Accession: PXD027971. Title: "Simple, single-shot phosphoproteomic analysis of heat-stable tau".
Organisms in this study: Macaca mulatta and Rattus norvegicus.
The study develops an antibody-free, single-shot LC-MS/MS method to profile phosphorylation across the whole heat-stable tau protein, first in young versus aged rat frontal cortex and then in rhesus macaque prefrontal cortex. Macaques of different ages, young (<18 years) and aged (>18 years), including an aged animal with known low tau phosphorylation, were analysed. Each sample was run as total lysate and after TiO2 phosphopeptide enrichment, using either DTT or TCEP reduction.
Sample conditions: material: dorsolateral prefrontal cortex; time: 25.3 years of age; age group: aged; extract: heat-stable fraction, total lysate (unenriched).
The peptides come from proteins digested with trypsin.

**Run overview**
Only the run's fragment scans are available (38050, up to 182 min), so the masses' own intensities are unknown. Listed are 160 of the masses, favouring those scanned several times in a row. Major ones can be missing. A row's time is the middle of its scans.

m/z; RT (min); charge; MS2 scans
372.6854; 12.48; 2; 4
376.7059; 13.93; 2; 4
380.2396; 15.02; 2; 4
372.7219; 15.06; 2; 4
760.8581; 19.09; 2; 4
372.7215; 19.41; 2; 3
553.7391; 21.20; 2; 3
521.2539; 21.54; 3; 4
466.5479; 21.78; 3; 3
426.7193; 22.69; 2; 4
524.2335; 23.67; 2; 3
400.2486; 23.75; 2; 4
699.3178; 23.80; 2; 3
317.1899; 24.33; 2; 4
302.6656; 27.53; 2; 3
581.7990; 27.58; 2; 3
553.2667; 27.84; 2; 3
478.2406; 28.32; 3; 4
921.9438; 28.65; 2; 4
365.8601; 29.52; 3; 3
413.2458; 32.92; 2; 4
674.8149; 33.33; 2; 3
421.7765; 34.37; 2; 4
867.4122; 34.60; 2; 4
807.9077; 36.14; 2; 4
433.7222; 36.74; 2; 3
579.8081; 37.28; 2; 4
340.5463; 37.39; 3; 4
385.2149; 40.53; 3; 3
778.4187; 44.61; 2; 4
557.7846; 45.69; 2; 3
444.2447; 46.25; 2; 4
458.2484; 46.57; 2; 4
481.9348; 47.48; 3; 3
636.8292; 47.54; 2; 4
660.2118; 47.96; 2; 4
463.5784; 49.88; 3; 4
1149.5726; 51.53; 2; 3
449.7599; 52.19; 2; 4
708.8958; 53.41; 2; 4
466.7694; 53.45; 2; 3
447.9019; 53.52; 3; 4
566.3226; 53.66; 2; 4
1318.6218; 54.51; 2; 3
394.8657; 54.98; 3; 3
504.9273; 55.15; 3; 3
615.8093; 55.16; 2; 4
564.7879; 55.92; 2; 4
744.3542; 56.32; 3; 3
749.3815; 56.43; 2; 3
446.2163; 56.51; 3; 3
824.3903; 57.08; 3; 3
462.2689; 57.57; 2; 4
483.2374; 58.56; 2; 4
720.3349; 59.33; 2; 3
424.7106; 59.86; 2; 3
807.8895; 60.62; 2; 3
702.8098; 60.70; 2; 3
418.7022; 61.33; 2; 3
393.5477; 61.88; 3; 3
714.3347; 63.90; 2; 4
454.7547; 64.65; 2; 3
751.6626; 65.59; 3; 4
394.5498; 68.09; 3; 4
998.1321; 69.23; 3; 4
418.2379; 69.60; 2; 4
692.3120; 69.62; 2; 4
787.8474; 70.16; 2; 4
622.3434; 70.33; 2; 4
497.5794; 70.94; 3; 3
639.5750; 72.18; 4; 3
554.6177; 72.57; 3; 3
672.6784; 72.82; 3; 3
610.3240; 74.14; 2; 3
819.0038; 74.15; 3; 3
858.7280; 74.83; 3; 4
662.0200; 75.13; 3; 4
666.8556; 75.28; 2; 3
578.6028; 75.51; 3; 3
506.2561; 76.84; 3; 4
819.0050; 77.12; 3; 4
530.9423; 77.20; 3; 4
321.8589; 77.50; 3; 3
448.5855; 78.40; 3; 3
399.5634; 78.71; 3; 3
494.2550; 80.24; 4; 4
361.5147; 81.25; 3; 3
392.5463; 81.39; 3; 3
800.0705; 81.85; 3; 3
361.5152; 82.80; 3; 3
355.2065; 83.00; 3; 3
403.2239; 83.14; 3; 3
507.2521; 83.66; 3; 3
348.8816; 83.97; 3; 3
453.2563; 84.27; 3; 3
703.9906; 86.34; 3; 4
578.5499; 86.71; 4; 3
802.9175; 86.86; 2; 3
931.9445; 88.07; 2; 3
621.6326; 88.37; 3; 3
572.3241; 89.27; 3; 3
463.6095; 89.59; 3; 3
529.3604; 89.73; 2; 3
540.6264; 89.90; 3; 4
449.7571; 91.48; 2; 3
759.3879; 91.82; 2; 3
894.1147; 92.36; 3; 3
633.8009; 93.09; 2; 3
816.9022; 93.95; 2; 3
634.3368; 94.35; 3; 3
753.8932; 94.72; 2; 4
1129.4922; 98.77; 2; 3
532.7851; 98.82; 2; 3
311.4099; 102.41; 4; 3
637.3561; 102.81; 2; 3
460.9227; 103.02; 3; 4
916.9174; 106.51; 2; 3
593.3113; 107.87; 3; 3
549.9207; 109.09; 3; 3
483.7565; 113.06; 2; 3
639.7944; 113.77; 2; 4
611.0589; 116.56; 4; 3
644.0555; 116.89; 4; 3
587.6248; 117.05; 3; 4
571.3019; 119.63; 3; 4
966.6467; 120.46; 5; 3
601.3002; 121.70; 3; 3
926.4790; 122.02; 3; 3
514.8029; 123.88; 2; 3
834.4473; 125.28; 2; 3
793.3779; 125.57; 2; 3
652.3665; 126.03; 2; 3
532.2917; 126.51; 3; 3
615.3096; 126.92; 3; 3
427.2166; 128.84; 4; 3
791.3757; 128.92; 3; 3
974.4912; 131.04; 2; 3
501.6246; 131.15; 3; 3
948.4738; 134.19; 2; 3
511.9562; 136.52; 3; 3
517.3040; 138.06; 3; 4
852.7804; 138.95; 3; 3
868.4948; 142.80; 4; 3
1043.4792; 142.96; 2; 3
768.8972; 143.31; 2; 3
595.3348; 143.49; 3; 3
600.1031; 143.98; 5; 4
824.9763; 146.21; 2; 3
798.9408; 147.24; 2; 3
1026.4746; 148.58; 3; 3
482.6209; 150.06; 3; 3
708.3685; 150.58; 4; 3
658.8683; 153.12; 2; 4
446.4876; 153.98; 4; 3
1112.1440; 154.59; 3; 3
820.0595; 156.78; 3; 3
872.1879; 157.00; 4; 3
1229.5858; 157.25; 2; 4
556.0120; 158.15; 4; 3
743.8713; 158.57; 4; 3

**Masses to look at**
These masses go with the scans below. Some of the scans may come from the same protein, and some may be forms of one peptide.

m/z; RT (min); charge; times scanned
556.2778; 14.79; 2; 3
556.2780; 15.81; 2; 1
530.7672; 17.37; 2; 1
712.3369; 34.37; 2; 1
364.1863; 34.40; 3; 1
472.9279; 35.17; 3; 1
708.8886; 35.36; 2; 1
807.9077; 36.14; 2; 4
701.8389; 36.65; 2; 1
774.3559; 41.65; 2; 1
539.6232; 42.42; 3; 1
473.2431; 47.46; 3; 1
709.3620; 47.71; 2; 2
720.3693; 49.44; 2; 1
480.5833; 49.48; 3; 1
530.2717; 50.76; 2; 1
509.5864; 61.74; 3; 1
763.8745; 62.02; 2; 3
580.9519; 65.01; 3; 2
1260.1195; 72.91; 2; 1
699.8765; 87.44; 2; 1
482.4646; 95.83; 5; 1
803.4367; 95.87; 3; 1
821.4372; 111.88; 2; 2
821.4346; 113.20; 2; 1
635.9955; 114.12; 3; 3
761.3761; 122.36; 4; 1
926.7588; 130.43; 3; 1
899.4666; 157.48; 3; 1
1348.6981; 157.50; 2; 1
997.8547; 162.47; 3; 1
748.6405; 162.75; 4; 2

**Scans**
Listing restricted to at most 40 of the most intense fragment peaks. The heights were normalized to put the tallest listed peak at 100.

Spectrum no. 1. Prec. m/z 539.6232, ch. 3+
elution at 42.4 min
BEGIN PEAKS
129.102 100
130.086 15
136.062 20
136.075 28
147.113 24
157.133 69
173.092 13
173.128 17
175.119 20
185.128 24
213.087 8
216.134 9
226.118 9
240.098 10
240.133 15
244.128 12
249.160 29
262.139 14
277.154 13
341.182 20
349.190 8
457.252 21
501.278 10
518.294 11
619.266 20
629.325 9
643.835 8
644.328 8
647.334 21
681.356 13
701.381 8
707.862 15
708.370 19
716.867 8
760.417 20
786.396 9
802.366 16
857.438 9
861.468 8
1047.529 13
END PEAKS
Ions assigned:
ion	m/z
y1	147.113
y2	262.139
y4	518.294
y5	647.334
y6	760.417
y9	1047.529
y12++	716.867
b2	185.128
b7	786.396
b8	857.438
y1-H2O	129.102
y1-NH3	130.086
y2-H2O	244.128
y5-H2O	629.325
y11-NH3++	643.835
y12-H2O++	707.862
b5-NH3++	277.154
a2	157.133
internal TA	173.092
Proposed sequence: ALEQKDTALEQKDK
Confidence: almost certain, 99%
Other possibilities: none
Source protein: Microtubule associated protein 1A (EGK_17426, G7MX09)

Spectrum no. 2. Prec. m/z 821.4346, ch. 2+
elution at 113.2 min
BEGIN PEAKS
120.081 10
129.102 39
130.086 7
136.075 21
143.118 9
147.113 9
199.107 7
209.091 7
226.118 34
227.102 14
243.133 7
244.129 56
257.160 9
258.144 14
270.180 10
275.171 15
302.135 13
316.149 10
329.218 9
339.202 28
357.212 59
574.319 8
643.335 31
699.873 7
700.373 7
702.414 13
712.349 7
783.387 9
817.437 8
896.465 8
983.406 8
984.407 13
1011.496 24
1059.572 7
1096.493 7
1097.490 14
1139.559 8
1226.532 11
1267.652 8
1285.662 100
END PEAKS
Ions assigned:
ion	m/z
y1	147.113
y2	275.171
y5	574.319
y6	702.414
y7	817.437
y9	1059.572
y11	1285.662
y11++	643.335
y12++	699.873
b2	244.129
b3	357.212
b6	712.349
y1-H2O	129.102
y1-NH3	130.086
y2-H2O	257.160
y2-NH3	258.144
y11-H2O	1267.652
b2-H2O	226.118
b2-NH3	227.102
b3-H2O	339.202
a3	329.218
internal EI	243.133
y12++ iso1	700.373
Proposed sequence: DKIPEEIDKALDQK
Confidence: almost certain, 99%
Other possibilities: none
Source protein: Microtubule associated protein 1A (EGK_17426, G7MX09)

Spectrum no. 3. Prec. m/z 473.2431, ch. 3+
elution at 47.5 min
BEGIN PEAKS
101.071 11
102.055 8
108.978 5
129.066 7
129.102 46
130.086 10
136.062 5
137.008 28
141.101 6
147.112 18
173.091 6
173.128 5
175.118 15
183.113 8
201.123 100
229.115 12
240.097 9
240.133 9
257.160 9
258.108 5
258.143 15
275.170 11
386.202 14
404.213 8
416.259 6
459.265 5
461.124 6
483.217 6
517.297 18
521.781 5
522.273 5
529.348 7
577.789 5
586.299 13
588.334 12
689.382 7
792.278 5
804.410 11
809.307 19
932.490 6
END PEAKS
Ions assigned:
ion	m/z
y1	147.112
y2	275.170
y3	404.213
y4	517.297
y5	588.334
y6	689.382
y7	804.410
b2	229.115
y1-H2O	129.102
y1-NH3	130.086
y2-H2O	257.160
y2-NH3	258.143
y3-H2O	386.202
y9-H2O++	521.781
y9-NH3++	522.273
y10-H2O++	586.299
a2	201.123
internal TA	173.091
internal EQ-H2O	240.097
internal EQ	258.108
imm(Q)	101.071
imm(E)	102.055
Proposed sequence: DLEQKDTALEQK
Confidence: almost certain, 99%
Other possibilities: none
Source protein: Microtubule associated protein 1A (EGK_17426, G7MX09)

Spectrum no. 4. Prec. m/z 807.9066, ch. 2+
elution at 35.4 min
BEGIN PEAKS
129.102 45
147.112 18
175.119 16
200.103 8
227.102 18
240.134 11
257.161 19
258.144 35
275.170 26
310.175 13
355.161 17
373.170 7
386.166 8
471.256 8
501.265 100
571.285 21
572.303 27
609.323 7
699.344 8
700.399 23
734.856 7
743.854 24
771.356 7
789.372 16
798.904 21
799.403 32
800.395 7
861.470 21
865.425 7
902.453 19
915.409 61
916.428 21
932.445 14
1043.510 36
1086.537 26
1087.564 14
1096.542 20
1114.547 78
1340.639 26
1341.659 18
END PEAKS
Ions assigned:
ion	m/z
y1	147.112
y2	275.170
y4	501.265
y5	572.303
y6	700.399
b5	571.285
b6	699.344
b7	800.395
b8	915.409
b9	1043.510
b10	1114.547
b12	1340.639
b13++	734.856
y1-H2O	129.102
y2-H2O	257.161
y2-NH3	258.144
b10-H2O	1096.542
prec-H2O++	798.904
prec-NH3++	799.403
internal PE	227.102
internal PEQ	355.161
Proposed sequence: GRDLEQTDKAPEQK
Confidence: almost certain, 99%
Other possibilities: none
Source protein: Microtubule associated protein 1A (EGK_17426, G7MX09)

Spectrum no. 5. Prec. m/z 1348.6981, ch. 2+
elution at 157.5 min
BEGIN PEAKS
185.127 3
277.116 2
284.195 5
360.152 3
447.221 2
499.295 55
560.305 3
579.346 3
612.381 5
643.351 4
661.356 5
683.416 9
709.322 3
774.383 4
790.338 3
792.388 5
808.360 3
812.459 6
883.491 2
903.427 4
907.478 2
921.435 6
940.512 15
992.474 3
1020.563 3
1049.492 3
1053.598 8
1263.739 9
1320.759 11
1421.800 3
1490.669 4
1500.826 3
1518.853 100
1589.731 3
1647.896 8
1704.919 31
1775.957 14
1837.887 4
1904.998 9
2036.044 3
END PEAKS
Ions assigned:
ion	m/z
y5	499.295
y6	612.381
y7	683.416
y8	812.459
y9	883.491
y10	940.512
y11	1053.598
y13	1263.739
y14	1320.759
y15	1421.800
y16	1518.853
y17	1647.896
y18	1704.919
y19	1775.957
y20	1904.998
y21	2036.044
b2	185.127
b3	284.195
b5	560.305
b6	661.356
b7	792.388
b8	921.435
b9	992.474
b10	1049.492
b7-H2O	774.383
b8-H2O	903.427
internal FE	277.116
internal PTGPIL	579.346
Proposed sequence: AIVFETMEAGEPTGPILGAEALPGGLR
Confidence: almost certain, 99%
Other possibilities: none
Source protein: Microtubule associated protein 1A (EGK_17426, G7MX09)

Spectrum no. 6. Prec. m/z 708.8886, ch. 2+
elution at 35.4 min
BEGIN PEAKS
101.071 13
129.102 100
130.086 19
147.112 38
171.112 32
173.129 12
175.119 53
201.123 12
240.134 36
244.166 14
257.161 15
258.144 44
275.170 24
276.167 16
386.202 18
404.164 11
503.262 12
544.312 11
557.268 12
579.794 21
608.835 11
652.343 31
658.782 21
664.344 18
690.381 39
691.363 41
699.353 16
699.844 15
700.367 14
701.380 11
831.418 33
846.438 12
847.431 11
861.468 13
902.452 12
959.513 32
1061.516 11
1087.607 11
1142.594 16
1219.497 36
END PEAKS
Ions assigned:
ion	m/z
y1	147.112
y2	275.170
y7	831.418
y8	959.513
y9	1087.607
y9++	544.312
y11++	652.343
b2	201.123
b6	701.380
b10	1142.594
y1-H2O	129.102
y1-NH3	130.086
y2-H2O	257.161
y2-NH3	258.144
y3-H2O	386.202
a2	173.129
prec-NH3++	700.367
imm(Q)	101.071
Proposed sequence: ISEKKDQALEQK
Confidence: almost certain, 99%
Other possibilities: none
Source protein: Microtubule associated protein 1A (EGK_17426, G7MX09)

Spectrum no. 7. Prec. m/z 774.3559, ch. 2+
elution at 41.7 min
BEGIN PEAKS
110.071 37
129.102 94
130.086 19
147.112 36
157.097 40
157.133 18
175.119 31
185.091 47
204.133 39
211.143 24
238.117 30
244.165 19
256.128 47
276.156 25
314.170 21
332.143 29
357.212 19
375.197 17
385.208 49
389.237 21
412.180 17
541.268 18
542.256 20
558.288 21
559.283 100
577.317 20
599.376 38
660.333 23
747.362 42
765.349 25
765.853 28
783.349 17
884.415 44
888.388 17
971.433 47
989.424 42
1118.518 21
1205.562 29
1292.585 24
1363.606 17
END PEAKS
Ions assigned:
ion	m/z
y1	147.112
y2	204.133
y4	375.197
y6	559.283
y7	660.333
y8	747.362
y9	884.415
y11	1118.518
y12	1205.562
y13	1292.585
y14	1363.606
b2	185.091
b3	256.128
b9	888.388
b10	989.424
y1-H2O	129.102
y1-NH3	130.086
y6-H2O	541.268
y6-NH3	542.256
b3-H2O	238.117
b5-H2O	412.180
b8-H2O	783.349
b10-H2O	971.433
a2	157.097
prec-H2O++	765.349
prec-NH3++	765.853
imm(H)	110.071
Proposed sequence: SPASSFSHSTPSGNGK
Confidence: almost certain, 99%
Other possibilities: none
Source protein: Microtubule associated protein 1A (EGK_17426, G7MX09)

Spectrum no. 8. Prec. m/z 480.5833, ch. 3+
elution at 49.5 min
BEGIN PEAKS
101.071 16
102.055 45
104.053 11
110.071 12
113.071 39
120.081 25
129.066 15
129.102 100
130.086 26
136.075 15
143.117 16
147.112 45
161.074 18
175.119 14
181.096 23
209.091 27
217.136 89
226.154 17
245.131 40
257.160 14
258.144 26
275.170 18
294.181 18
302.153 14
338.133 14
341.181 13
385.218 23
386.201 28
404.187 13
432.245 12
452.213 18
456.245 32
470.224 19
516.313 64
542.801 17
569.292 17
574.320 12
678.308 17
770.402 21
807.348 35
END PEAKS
Ions assigned:
ion	m/z
y1	147.112
y2	275.170
y4	516.313
y9++	542.801
y1-H2O	129.102
y1-NH3	130.086
y2-H2O	257.160
y2-NH3	258.144
y3-H2O	385.218
y3-NH3	386.201
b2-H2O	209.091
b3-H2O	338.133
b6-H2O	678.308
b7-H2O	807.348
b7-H2O++	404.187
a1	102.055
internal PKD	341.181
internal EPKD	470.224
internal PKDEV	569.292
imm(Q)	101.071
Proposed sequence: EPEPKDEVLQQK
Confidence: highly likely, 90%
Other possibilities: none
Source protein: Microtubule associated protein 1A (EGK_17426, G7MX09)

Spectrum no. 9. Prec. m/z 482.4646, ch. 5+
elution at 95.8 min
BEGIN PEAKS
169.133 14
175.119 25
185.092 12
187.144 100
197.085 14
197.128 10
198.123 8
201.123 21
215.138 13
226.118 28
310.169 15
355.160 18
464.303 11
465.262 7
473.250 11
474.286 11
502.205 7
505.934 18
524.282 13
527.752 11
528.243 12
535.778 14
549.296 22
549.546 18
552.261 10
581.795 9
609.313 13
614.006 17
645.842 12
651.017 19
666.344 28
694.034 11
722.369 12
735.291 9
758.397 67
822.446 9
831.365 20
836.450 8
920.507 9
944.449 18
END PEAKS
Ions assigned:
ion	m/z
y1	175.119
y8++	524.282
y9++	581.795
y10++	645.842
y12++	758.397
y12+++	505.934
y13++	822.446
y15++	920.507
y15+++	614.006
b2	215.138
b6	666.344
b2-H2O	197.128
b5-NH3	552.261
a2	187.144
internal PQ-CO	198.123
internal PQ	226.118
internal PQE	355.160
Proposed sequence: TLPQEPVKPQKDEVLRYPDR
Confidence: highly likely, 90%
Other possibilities: none
Source protein: Microtubule associated protein 1A (EGK_17426, G7MX09)

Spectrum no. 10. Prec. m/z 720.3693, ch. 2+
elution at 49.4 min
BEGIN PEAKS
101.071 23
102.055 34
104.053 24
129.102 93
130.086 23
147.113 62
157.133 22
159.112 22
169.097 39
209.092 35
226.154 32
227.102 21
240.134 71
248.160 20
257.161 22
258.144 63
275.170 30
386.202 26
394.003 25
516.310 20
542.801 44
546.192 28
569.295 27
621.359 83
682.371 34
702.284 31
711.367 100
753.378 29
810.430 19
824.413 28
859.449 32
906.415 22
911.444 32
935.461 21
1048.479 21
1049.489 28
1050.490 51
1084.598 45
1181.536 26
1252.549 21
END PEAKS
Same neutral mass as scan 8, at another charge and at about the same time. The peaks in common include scan 8's y1, y2, y4 and y9++.
Ions assigned:
ion	m/z
y1	147.113
y2	275.170
y4	516.310
y7	859.449
y9	1084.598
y9++	542.801
b2	227.102
y1-H2O	129.102
y1-NH3	130.086
y2-H2O	257.161
y2-NH3	258.144
y3-NH3	386.202
b2-H2O	209.092
b8-H2O	906.415
a1	102.055
prec-H2O++	711.367
internal PKDEV	569.295
internal PKDEVL	682.371
imm(Q)	101.071
Proposed sequence: EPEPKDEVLQQK
Confidence: almost certain, 99%
Other possibilities: none
Source protein: Microtubule associated protein 1A (EGK_17426, G7MX09)

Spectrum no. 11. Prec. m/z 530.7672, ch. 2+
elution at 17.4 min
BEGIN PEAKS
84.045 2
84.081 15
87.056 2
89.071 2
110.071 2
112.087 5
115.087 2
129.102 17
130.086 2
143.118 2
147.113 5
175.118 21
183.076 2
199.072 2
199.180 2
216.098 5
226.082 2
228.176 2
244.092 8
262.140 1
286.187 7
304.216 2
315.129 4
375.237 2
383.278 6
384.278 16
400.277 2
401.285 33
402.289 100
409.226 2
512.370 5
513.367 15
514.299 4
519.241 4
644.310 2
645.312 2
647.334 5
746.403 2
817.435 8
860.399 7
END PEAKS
Ions assigned:
ion	m/z
y1	147.113
y2	262.140
y4	519.241
y5	647.334
y6	746.403
y7	817.435
y7++	409.226
b2	244.092
b3	315.129
y1-H2O	129.102
y1-NH3	130.086
b2-H2O	226.082
a1	87.056
a2	216.098
imm(E-H2O)	84.045
imm(K-NH3)	84.081
Proposed sequence: NEAVKQ[Deamidated]QDK
Confidence: about even, 50%
Other possibilities: NEAVKQQ[Deamidated]DK, about even, 45%
Source protein: Microtubule associated protein 1A (EGK_17426, G7MX09)

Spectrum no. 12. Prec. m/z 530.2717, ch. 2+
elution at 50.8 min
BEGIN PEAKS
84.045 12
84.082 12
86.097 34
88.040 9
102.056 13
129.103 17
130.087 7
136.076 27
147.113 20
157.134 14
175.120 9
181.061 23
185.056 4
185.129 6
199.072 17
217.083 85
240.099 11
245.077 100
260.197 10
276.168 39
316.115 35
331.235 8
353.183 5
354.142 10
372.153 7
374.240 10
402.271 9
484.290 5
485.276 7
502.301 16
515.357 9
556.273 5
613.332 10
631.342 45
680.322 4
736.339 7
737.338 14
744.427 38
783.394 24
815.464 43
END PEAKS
Ions assigned:
ion	m/z
y1	147.113
y2	260.197
y3	374.240
y4	502.301
y5	631.342
y6	744.427
y7	815.464
b2	245.077
b3	316.115
y1-H2O	129.103
y1-NH3	130.087
y4-H2O	484.290
y4-NH3	485.276
y5-H2O	613.332
a1	88.040
a2	217.083
internal AL-CO	157.134
internal AL	185.129
internal EQN-H2O	354.142
internal EQN	372.153
imm(E-H2O)	84.045
imm(K-NH3)	84.082
imm(L/I)	86.097
imm(E)	102.056
Proposed sequence: DEALEQNIK
Confidence: almost certain, 99%
Other possibilities: none
Source protein: Microtubule associated protein 1A (EGK_17426, G7MX09)

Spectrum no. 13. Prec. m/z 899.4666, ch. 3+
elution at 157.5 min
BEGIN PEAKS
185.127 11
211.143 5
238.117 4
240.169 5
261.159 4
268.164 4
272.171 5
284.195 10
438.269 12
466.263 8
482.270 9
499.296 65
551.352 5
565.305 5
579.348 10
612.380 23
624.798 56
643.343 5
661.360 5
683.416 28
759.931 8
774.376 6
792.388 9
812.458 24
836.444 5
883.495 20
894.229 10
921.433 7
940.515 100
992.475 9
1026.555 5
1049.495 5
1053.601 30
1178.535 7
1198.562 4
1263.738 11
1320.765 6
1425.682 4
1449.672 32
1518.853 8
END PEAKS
Same neutral mass as scan 5, at another charge and at about the same time. Shared peaks include that scan's y7, y8, y9, y10, y11, y13, y14 and y16.
Ions assigned:
ion	m/z
y5	499.296
y6	612.380
y7	683.416
y8	812.458
y9	883.495
y10	940.515
y11	1053.601
y13	1263.738
y14	1320.765
y16	1518.853
y16++	759.931
b2	185.127
b3	284.195
b7	792.388
b8	921.433
b9	992.475
b10	1049.495
b11	1178.535
y5-NH3	482.270
b6-H2O	643.343
b7-H2O	774.376
internal PI	211.143
internal GPI	268.164
internal PTGPI	466.263
internal PTGPIL	579.348
Proposed sequence: AIVFETMEAGEPTGPILGAEALPGGLR
Confidence: almost certain, 99%
Other possibilities: none
Source protein: Microtubule associated protein 1A (EGK_17426, G7MX09)

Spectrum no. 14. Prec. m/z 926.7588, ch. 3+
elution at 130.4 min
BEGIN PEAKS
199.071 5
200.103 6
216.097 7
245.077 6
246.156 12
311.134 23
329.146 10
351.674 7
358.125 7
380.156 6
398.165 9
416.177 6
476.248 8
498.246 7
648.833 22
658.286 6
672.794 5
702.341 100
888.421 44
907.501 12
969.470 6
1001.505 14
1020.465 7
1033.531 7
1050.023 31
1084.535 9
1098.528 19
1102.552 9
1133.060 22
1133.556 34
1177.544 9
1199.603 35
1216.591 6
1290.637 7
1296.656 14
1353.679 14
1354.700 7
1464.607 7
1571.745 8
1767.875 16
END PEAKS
Ions assigned:
ion	m/z
y2	246.156
y4	476.248
y6	702.341
y6++	351.674
y7	888.421
y8	1001.505
y9	1102.552
y10	1199.603
y11	1296.656
y11++	648.833
y12	1353.679
y14	1571.745
y16	1767.875
y19++	1050.023
b3	329.146
b4	416.177
y9-H2O	1084.535
y21-H3PO4++	1133.060
b3-H2O	311.134
b4-H2O	398.165
b14-H2O	1464.607
internal AQ	200.103
internal QS	216.097
y21-H3PO4++ iso1	1133.556
Proposed sequence: EAQSPS[Phospho]PPHPVSMGPPTLWPETEAR
Confidence: almost certain, 99%
Other possibilities: none
Source protein: a variant or close relative of Microtubule associated protein 1A (EGK_17426, G7MX09)

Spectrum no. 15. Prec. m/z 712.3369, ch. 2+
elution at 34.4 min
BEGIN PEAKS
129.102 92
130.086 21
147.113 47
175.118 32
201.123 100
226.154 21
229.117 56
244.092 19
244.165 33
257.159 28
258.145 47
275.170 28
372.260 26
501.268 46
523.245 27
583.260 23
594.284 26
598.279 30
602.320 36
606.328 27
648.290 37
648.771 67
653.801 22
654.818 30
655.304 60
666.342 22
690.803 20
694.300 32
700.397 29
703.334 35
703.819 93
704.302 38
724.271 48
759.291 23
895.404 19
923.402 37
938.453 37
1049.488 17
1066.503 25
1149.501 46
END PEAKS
Compared with scan 4, this peptide measures about 191.14 Da lighter. The peaks in common include scan 4's y1, y2, y4 and y6. Shifted by that mass: scan 4's b8 to 724.271 (b6 here), b10 to 923.402 (b8 here), b12 to 1149.501 (b10 here).
Ions assigned:
ion	m/z
y1	147.113
y2	275.170
y4	501.268
y6	700.397
y8	938.453
y9	1066.503
y10++	598.279
y11++	654.818
b2	229.117
b6	724.271
b8	923.402
b10	1149.501
y1-H2O	129.102
y1-NH3	130.086
y2-H2O	257.159
y2-NH3	258.145
y9-NH3	1049.488
a2	201.123
a8	895.404
prec-H2O++	703.334
prec-NH3++	703.819
Proposed sequence: DLEQTDKAPEQK with a sodium ion in place of a proton (+21.982 Da); the site is not settled
Confidence: highly likely, 90%
Other possibilities: none
Source protein: Microtubule associated protein 1A (EGK_17426, G7MX09)

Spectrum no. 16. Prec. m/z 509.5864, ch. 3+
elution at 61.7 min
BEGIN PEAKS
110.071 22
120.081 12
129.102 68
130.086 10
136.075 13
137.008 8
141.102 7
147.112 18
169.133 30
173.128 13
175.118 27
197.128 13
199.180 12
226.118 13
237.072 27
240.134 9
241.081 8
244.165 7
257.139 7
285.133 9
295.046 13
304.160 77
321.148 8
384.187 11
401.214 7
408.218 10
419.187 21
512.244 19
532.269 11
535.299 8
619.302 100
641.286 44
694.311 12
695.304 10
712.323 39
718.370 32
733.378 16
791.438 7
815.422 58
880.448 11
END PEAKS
Ions assigned:
ion	m/z
y1	175.118
y2	304.160
y3	419.187
y4	532.269
y5	619.302
y6	718.370
y7	815.422
y7++	408.218
b4	384.187
b5	512.244
b6	641.286
b7	712.323
b7-H2O	694.311
internal PV-CO	169.133
internal PV	197.128
internal PQ	226.118
Proposed sequence: SPQAQEAPVSIDER
Confidence: almost certain, 99%
Other possibilities: none
Source protein: Microtubule associated protein 1A (EGK_17426, G7MX09)

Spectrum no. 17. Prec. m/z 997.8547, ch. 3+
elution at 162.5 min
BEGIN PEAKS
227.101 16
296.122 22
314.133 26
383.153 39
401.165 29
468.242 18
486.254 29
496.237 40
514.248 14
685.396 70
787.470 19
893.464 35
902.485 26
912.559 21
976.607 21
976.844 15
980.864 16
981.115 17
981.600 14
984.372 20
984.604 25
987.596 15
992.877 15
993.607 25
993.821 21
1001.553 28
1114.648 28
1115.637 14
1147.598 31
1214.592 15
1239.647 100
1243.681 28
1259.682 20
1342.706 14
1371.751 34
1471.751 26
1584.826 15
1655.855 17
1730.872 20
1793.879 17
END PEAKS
Ions assigned:
ion	m/z
y6	685.396
y8	912.559
y11	1342.706
y12	1471.751
y13	1584.826
y14	1655.855
y20++	1147.598
y22++	1239.647
y24+++	893.464
b3	314.133
b4	401.165
b5	514.248
b3-H2O	296.122
b4-H2O	383.153
b5-H2O	496.237
a5	486.254
internal PE	227.101
Proposed sequence: SPESLPSPALEDIAIEWEDKVPGLKDR
Confidence: highly likely, 90%
Other possibilities: none
Source protein: Microtubule associated protein 1A (EGK_17426, G7MX09)

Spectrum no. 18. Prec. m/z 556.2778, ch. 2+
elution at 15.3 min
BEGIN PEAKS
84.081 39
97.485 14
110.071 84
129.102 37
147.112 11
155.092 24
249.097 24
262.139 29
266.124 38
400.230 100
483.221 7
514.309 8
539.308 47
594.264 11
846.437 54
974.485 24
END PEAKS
Ions assigned:
ion	m/z
y1	147.112
y2	262.139
y7	846.437
y8	974.485
b2	266.124
b5	594.264
b8++	483.221
y1-H2O	129.102
b2-NH3	249.097
imm(K-NH3)	84.081
imm(H)	110.071
Proposed sequence: HQAQEQKDK
Confidence: almost certain, 99%
Other possibilities: none
Source protein: Microtubule associated protein 1A (EGK_17426, G7MX09)

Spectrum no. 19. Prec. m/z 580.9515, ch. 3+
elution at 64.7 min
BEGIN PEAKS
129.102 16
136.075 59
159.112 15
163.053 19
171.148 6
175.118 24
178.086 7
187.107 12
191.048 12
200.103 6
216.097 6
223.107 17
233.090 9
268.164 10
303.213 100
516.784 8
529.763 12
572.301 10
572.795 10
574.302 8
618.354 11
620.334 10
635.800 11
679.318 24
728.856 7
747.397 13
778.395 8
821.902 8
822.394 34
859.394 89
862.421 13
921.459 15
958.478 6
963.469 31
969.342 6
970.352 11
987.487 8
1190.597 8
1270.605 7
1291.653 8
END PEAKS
Ions assigned:
ion	m/z
y2	303.213
y5	618.354
y6	747.397
y7	862.421
y8	963.469
y10	1190.597
y11	1291.653
y1-H2O	129.102
b2-H2O	233.090
a2	223.107
imm(Y)	136.075
Proposed sequence: YSAQTNITDESLDRK
Confidence: almost certain, 99%
Other possibilities: none
Source protein: Microtubule associated protein 1A (EGK_17426, G7MX09)
Probable second peptide in the scan: VSVVSPDHVSDSTVSAR/3 at m/z 581.30, with y1 175.118, b2 187.107, y6 620.334, y8 822.394, y9 921.459, y12 1270.605

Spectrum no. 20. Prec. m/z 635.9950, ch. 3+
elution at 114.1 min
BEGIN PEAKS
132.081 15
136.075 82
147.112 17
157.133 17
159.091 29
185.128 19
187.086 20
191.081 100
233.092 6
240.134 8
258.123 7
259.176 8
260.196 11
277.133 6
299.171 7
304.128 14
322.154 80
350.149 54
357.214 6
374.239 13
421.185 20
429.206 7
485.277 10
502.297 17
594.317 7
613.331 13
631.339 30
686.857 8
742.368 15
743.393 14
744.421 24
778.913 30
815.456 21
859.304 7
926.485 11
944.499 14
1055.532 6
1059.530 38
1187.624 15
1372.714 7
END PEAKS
Against scan 12, this peptide measures about 846.43 Da heavier. Recurring here: that scan's y1, y2, y3, y4, y5, y6 and y7.
Ions assigned:
ion	m/z
y1	147.112
y2	260.196
y3	374.239
y4	502.297
y5	631.339
y6	744.421
y7	815.456
y8	944.499
y9	1059.530
y10	1187.624
y10++	594.317
y12	1372.714
y12++	686.857
y13++	743.393
y14++	778.913
b2	350.149
b3	421.185
y3-NH3	357.214
y4-NH3	485.277
y5-H2O	613.331
y8-H2O	926.485
a2	322.154
internal AL-CO	157.133
internal AL	185.128
internal WA	258.123
internal LGQ	299.171
internal GQKD	429.206
imm(Y)	136.075
imm(W)	159.091
Proposed sequence: YWALGQKDEALEQNIK
Confidence: almost certain, 99%
Other possibilities: none
Source protein: Microtubule associated protein 1A (EGK_17426, G7MX09)

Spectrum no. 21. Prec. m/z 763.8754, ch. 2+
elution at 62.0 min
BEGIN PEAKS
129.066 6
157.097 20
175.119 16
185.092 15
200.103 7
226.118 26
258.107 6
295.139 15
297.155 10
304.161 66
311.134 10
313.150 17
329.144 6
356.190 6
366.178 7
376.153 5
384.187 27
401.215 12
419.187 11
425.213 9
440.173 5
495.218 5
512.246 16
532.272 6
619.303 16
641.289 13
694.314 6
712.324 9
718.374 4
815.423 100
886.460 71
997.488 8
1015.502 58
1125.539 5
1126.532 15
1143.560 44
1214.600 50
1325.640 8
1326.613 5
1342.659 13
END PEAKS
The same neutral mass as scan 16, in a different charge state and at about the same time. Recurring here: scan 16's b7, y1, y2, y3, y4, y5, y6 and y7.
Ions assigned:
ion	m/z
y1	175.119
y2	304.161
y3	419.187
y4	532.272
y5	619.303
y6	718.374
y7	815.423
y8	886.460
y9	1015.502
y10	1143.560
y11	1214.600
y12	1342.659
b2	185.092
b3	313.150
b4	384.187
b5	512.246
b6	641.289
b7	712.324
y9-H2O	997.488
y10-NH3	1126.532
y12-NH3	1325.640
b3-H2O	295.139
b4-H2O	366.178
b5-NH3	495.218
b7-H2O	694.314
a2	157.097
a4	356.190
internal QA	200.103
internal PQ	226.118
internal QE	258.107
internal PQA	297.155
internal AQE-H2O	311.134
internal AQE	329.144
internal PQAQ	425.213
Proposed sequence: SPQAQEAPVSIDER
Confidence: almost certain, 99%
Other possibilities: none
Source protein: Microtubule associated protein 1A (EGK_17426, G7MX09)

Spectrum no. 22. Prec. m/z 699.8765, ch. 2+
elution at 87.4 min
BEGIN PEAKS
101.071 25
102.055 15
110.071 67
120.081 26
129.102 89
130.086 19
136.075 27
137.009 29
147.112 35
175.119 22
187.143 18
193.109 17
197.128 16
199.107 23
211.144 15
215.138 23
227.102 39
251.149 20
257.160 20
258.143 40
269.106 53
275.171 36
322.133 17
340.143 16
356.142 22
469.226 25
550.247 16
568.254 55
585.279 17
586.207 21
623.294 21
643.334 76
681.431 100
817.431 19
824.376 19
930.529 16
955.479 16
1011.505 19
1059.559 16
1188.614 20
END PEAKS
Against scan 2, this peptide measures about 243.12 Da lighter. Recurring here: that scan's y1, y2, y7, y9 and y11++. Moved by the same mass: that scan's b6 to 469.226 (b4 here).
Ions assigned:
ion	m/z
y1	147.112
y2	275.171
y7	817.431
y8	930.529
y9	1059.559
y10	1188.614
y11++	643.334
b2	211.144
b4	469.226
y1-H2O	129.102
y1-NH3	130.086
y2-H2O	257.160
y2-NH3	258.143
internal PEE	356.142
imm(Q)	101.071
imm(E)	102.055
Proposed sequence: IPEEIDKALDQK
Confidence: almost certain, 99%
Other possibilities: none
Source protein: Microtubule associated protein 1A (EGK_17426, G7MX09)

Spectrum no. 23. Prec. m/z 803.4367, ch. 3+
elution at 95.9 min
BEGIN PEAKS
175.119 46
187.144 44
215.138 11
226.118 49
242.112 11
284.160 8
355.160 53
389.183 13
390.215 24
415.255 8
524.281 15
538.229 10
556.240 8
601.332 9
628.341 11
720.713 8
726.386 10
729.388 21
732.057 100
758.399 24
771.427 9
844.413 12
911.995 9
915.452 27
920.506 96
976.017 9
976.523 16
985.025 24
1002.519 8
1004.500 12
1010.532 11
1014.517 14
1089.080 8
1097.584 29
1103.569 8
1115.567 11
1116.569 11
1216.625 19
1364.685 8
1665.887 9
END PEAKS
The same neutral mass as scan 9, at another charge and at about the same time. The peaks in common include scan 9's b2, y1, y8++, y12++ and y15++.
Ions assigned:
ion	m/z
y1	175.119
y8++	524.281
y12++	758.399
y15++	920.506
y16++	985.025
y18++	1097.584
y18+++	732.057
b2	215.138
y15-NH3++	911.995
y16-H2O++	976.017
a2	187.144
internal PQE	355.160
y16-H2O++ iso1	976.523
Proposed sequence: TLPQEPVKPQKDEVLRYPDR
Confidence: highly likely, 90%
Other possibilities: none
Source protein: Microtubule associated protein 1A (EGK_17426, G7MX09)

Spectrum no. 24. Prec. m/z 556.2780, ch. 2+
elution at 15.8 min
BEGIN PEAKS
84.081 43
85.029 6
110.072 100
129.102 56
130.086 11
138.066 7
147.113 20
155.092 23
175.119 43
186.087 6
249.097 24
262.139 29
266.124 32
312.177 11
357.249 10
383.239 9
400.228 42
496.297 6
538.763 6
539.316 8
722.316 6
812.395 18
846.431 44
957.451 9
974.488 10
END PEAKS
The same precursor as scan 18. Shared peaks include scan 18's b2, y1, y2, y7 and y8.
Ions assigned:
ion	m/z
y1	147.113
y2	262.139
y7	846.431
y8	974.488
b2	266.124
b6	722.316
y1-H2O	129.102
y1-NH3	130.086
b2-NH3	249.097
imm(K-NH3)	84.081
imm(H)	110.072
Proposed sequence: HQAQEQKDK
Confidence: almost certain, 99%
Other possibilities: none
Source protein: Microtubule associated protein 1A (EGK_17426, G7MX09)

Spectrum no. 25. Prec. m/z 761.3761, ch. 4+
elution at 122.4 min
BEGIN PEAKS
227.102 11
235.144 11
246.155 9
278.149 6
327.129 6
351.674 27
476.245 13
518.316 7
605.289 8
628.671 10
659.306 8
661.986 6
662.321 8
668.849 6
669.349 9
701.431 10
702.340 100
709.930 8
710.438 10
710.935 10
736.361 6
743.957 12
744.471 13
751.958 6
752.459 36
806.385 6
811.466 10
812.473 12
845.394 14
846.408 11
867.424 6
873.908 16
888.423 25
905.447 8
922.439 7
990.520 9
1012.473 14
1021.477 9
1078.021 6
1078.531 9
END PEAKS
Relative to scan 14, the neutral mass is about 264.22 Da heavier. The peaks in common include scan 14's y2, y4, y6, y6++ and y7.
Ions assigned:
ion	m/z
y2	246.155
y4	476.245
y5	605.289
y6	702.340
y6++	351.674
y7	888.423
b14++	736.361
b16++	845.394
b17++	873.908
b18++	922.439
b20++	1021.477
b21++	1078.021
b20-H2O++	1012.473
internal PE	227.102
b21++ iso1	1078.531
Proposed sequence: SEKEAQSPSPPHPVSMGPPTLWPETEAR
Confidence: highly likely, 90%
Other possibilities: none
Source protein: a variant or close relative of Microtubule associated protein 1A (EGK_17426, G7MX09)

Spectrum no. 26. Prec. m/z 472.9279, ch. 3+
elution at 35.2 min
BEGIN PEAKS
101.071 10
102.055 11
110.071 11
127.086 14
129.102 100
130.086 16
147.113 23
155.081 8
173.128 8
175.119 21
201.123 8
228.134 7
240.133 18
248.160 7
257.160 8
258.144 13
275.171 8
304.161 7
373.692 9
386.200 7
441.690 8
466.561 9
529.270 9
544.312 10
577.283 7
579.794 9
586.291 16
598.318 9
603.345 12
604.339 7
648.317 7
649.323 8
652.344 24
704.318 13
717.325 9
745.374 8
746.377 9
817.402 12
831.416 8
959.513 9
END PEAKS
Same neutral mass as scan 6, at another charge and at about the same time. Recurring here: that scan's b2, y1, y2, y7, y8, y9++ and y11++.
Ions assigned:
ion	m/z
y1	147.113
y2	275.171
y7	831.416
y8	959.513
y9++	544.312
y11++	652.344
b2	201.123
y1-H2O	129.102
y1-NH3	130.086
y2-H2O	257.160
y2-NH3	258.144
y3-H2O	386.200
a2	173.128
imm(Q)	101.071
imm(E)	102.055
Proposed sequence: ISEKKDQALEQK
Confidence: almost certain, 99%
Other possibilities: none
Source protein: Microtubule associated protein 1A (EGK_17426, G7MX09)

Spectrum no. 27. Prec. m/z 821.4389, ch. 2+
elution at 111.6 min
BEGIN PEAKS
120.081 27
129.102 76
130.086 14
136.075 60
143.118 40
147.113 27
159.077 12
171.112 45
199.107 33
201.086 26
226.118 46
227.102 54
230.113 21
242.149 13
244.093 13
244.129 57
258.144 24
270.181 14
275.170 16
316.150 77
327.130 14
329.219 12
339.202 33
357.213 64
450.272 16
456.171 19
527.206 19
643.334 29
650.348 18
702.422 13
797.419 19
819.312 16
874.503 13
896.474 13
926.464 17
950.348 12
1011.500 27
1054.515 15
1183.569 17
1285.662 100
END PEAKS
Same precursor as scan 2, but 2 min earlier. Shared peaks include scan 2's b2, b3, y1, y2, y11 and y11++.
Ions assigned:
ion	m/z
y1	147.113
y2	275.170
y11	1285.662
y11++	643.334
b2	244.129
b3	357.213
y1-H2O	129.102
y1-NH3	130.086
y2-NH3	258.144
b2-H2O	226.118
b2-NH3	227.102
b3-H2O	339.202
a3	329.219
internal DQ	244.093
Proposed sequence: DKIPEEIDKALDQK
Confidence: highly likely, 90%
Other possibilities: none
Source protein: Microtubule associated protein 1A (EGK_17426, G7MX09)
Probable second peptide in the scan: VAASEEQEFAEGFVK/2 at m/z 820.89, with b2 171.112, b3 242.149, y4 450.272, y6 650.348, y7 797.419, y8 926.464, y9 1054.515

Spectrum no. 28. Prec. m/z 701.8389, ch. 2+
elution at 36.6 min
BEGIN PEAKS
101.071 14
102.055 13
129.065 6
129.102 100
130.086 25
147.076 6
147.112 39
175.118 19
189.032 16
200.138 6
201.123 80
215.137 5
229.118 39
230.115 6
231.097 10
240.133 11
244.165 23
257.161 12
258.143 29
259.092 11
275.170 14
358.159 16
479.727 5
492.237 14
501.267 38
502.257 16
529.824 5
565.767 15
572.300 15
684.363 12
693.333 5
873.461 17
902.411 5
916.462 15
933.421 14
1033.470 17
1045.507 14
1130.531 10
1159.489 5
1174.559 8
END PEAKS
Compared with scan 15, the neutral mass is about 21.00 Da lighter. The peaks in common include scan 15's b2, y1, y2 and y4. Moved by the same mass: scan 15's b8 to 902.411, y9 to 1045.507.
Ions assigned:
ion	m/z
y1	147.112
y2	275.170
y4	501.267
y5	572.300
y8	916.462
y9	1045.507
y10	1174.559
b2	229.118
b3	358.159
b8	902.411
y1-H2O	129.102
y1-NH3	130.086
y2-H2O	257.161
y2-NH3	258.143
a2	201.123
prec-NH3++	693.333
internal KA	200.138
internal Q[Deamidated]T	231.097
internal EQ[Deamidated]	259.092
imm(Q)	101.071
imm(E)	102.055
Proposed sequence: DLEQ[Deamidated]TDKAPEQK
Confidence: almost certain, 99%
Other possibilities: none
Source protein: Microtubule associated protein 1A (EGK_17426, G7MX09)

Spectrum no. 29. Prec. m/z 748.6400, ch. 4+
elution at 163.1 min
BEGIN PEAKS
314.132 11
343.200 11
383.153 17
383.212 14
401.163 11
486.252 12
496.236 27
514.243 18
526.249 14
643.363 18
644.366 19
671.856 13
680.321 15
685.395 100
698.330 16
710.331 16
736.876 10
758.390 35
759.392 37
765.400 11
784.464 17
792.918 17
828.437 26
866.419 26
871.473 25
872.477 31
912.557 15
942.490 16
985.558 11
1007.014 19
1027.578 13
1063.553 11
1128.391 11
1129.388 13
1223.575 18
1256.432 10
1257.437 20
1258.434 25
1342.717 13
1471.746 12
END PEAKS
The same neutral mass as scan 17, at another charge. The peaks in common include scan 17's b3, b4, b5, y6, y8, y11 and y12.
Ions assigned:
ion	m/z
y6	685.395
y6++	343.200
y7	784.464
y8	912.557
y9	1027.578
y11	1342.717
y11++	671.856
y12	1471.746
y13++	792.918
y14++	828.437
y16++	942.490
y17++	1007.014
y18++	1063.553
y20+++	765.400
b3	314.132
b4	401.163
b5	514.243
b7	698.330
b9	866.419
b12	1223.575
b4-H2O	383.153
b5-H2O	496.236
b7-H2O	680.321
a5	486.252
internal PALED	526.249
Proposed sequence: SPESLPSPALEDIAIEWEDKVPGLKDR
Confidence: almost certain, 98%
Other possibilities: none
Source protein: Microtubule associated protein 1A (EGK_17426, G7MX09)

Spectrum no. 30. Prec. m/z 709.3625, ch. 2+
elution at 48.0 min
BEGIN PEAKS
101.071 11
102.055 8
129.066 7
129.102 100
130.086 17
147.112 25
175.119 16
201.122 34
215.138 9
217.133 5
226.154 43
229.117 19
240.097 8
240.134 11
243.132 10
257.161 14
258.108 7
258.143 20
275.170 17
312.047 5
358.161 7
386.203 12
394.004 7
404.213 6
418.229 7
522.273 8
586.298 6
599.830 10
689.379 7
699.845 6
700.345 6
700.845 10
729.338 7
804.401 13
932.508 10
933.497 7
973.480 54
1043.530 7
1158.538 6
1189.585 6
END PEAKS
The same neutral mass as scan 3, in a different charge state. Recurring here: that scan's b2, y1, y2, y3, y6 and y7.
Ions assigned:
ion	m/z
y1	147.112
y2	275.170
y3	404.213
y6	689.379
y7	804.401
y8	932.508
b2	229.117
b3	358.161
b6	729.338
y1-H2O	129.102
y1-NH3	130.086
y2-H2O	257.161
y2-NH3	258.143
y3-H2O	386.203
y9-NH3	1043.530
y9-NH3++	522.273
y10-H2O++	586.298
a2	201.122
prec-NH3++	700.845
internal LE-CO	215.138
internal EQ-H2O	240.097
internal LE	243.132
internal EQ	258.108
imm(Q)	101.071
imm(E)	102.055
Proposed sequence: DLEQKDTALEQK
Confidence: almost certain, 99%
Other possibilities: none
Source protein: Microtubule associated protein 1A (EGK_17426, G7MX09)

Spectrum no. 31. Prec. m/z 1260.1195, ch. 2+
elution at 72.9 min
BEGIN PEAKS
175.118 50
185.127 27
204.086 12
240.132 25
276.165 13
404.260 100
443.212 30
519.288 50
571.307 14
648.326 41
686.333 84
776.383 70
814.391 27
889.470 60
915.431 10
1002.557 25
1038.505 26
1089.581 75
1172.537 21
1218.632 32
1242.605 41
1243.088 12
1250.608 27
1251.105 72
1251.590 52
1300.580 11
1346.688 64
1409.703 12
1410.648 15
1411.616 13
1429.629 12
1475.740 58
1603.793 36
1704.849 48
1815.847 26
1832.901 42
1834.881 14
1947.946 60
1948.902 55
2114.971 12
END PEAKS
Ions assigned:
ion	m/z
y1	175.118
y2	276.165
y3	404.260
y4	519.288
y5	648.326
y6	776.383
y7	889.470
y8	1002.557
y9	1089.581
y10	1218.632
y11	1346.688
y12	1475.740
y13	1603.793
y14	1704.849
y15	1832.901
y16	1947.946
y17++	1038.505
b2	185.127
b4	443.212
b5	571.307
b6	686.333
b7	814.391
b8	915.431
b10	1172.537
b11	1300.580
b12	1429.629
b18	2114.971
y15-NH3	1815.847
b12-H2O	1411.616
prec-H2O++	1250.608
prec-NH3++	1251.105
Proposed sequence: ALEEKDQTQEQESLLQEDKTR selected as M+1
Confidence: almost certain, 99%
Other possibilities: none
Source protein: Microtubule associated protein 1A (EGK_17426, G7MX09)

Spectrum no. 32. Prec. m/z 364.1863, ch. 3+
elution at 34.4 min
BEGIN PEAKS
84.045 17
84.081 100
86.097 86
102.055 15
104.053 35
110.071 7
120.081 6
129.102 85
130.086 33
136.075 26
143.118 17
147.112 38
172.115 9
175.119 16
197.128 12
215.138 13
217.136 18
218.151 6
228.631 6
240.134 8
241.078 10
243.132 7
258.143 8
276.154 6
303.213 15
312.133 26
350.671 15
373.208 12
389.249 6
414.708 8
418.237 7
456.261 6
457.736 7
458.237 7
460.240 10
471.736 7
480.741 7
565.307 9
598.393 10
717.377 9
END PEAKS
Ions assigned:
ion	m/z
y1	147.112
y2	276.154
y3	373.208
y4	460.240
y6	717.377
y1-H2O	129.102
y1-NH3	130.086
y2-H2O	258.143
y7-H2O++	414.708
b6-H2O++	350.671
a2	217.136
imm(E-H2O)	84.045
imm(K-NH3)	84.081
imm(L/I)	86.097
imm(E)	102.055
imm(M)	104.053
Proposed sequence: MLEEKSPEK
Confidence: almost certain, 99%
Other possibilities: none
Source protein: Microtubule associated protein 1A (EGK_17426, G7MX09)

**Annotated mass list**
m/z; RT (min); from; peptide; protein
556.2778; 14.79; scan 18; HQAQEQKDK; Microtubule associated protein 1A (G7MX09)
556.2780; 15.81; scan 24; HQAQEQKDK; Microtubule associated protein 1A (G7MX09)
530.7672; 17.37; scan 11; NEAVKQ[Deamidated]QDK (site uncertain); Microtubule associated protein 1A (G7MX09)
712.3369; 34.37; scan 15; DLEQTDKAPEQK plus a sodium ion in place of a proton (+21.982 Da), site not determined; Microtubule associated protein 1A (G7MX09)
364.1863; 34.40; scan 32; MLEEKSPEK; Microtubule associated protein 1A (G7MX09)
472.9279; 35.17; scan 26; ISEKKDQALEQK; Microtubule associated protein 1A (G7MX09)
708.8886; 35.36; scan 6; ISEKKDQALEQK; Microtubule associated protein 1A (G7MX09)
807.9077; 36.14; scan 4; GRDLEQTDKAPEQK; Microtubule associated protein 1A (G7MX09)
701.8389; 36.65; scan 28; DLEQ[Deamidated]TDKAPEQK; Microtubule associated protein 1A (G7MX09)
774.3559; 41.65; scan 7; SPASSFSHSTPSGNGK; Microtubule associated protein 1A (G7MX09)
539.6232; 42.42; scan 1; ALEQKDTALEQKDK; Microtubule associated protein 1A (G7MX09)
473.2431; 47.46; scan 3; DLEQKDTALEQK; Microtubule associated protein 1A (G7MX09)
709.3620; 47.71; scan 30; DLEQKDTALEQK; Microtubule associated protein 1A (G7MX09)
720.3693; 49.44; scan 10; EPEPKDEVLQQK; Microtubule associated protein 1A (G7MX09)
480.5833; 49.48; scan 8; EPEPKDEVLQQK; Microtubule associated protein 1A (G7MX09)
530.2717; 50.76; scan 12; DEALEQNIK; Microtubule associated protein 1A (G7MX09)
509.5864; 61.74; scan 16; SPQAQEAPVSIDER; Microtubule associated protein 1A (G7MX09)
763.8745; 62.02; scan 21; SPQAQEAPVSIDER; Microtubule associated protein 1A (G7MX09)
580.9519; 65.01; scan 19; YSAQTNITDESLDRK; Microtubule associated protein 1A (G7MX09)
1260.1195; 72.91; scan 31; ALEEKDQTQEQESLLQEDKTR selected as M+1; Microtubule associated protein 1A (G7MX09)
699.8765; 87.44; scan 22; IPEEIDKALDQK; Microtubule associated protein 1A (G7MX09)
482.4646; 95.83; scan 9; TLPQEPVKPQKDEVLRYPDR; Microtubule associated protein 1A (G7MX09)
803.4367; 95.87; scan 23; TLPQEPVKPQKDEVLRYPDR; Microtubule associated protein 1A (G7MX09)
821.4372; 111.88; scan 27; DKIPEEIDKALDQK; Microtubule associated protein 1A (G7MX09)
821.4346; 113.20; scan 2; DKIPEEIDKALDQK; Microtubule associated protein 1A (G7MX09)
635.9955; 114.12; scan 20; YWALGQKDEALEQNIK; Microtubule associated protein 1A (G7MX09)
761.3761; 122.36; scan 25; SEKEAQSPSPPHPVSMGPPTLWPETEAR; a variant or close relative of Microtubule associated protein 1A (G7MX09)
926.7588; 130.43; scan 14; EAQSPS[Phospho]PPHPVSMGPPTLWPETEAR; a variant or close relative of Microtubule associated protein 1A (G7MX09)
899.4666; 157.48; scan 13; AIVFETMEAGEPTGPILGAEALPGGLR; Microtubule associated protein 1A (G7MX09)
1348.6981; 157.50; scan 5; AIVFETMEAGEPTGPILGAEALPGGLR; Microtubule associated protein 1A (G7MX09)
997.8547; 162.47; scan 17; SPESLPSPALEDIAIEWEDKVPGLKDR; Microtubule associated protein 1A (G7MX09)
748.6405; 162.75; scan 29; SPESLPSPALEDIAIEWEDKVPGLKDR; Microtubule associated protein 1A (G7MX09)

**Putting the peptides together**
- Scans 1, 2, 3, 4, 5, 6, 7, 8, 9, 10, 11, 12, 13, 14, 15, 16, 17, 18, 19, 20, 21, 22, 23, 24, 25, 26, 27, 28, 29, 30, 31 and 32: 22 peptides of Microtubule associated protein 1A (EGK_17426, G7MX09) or of its close relatives.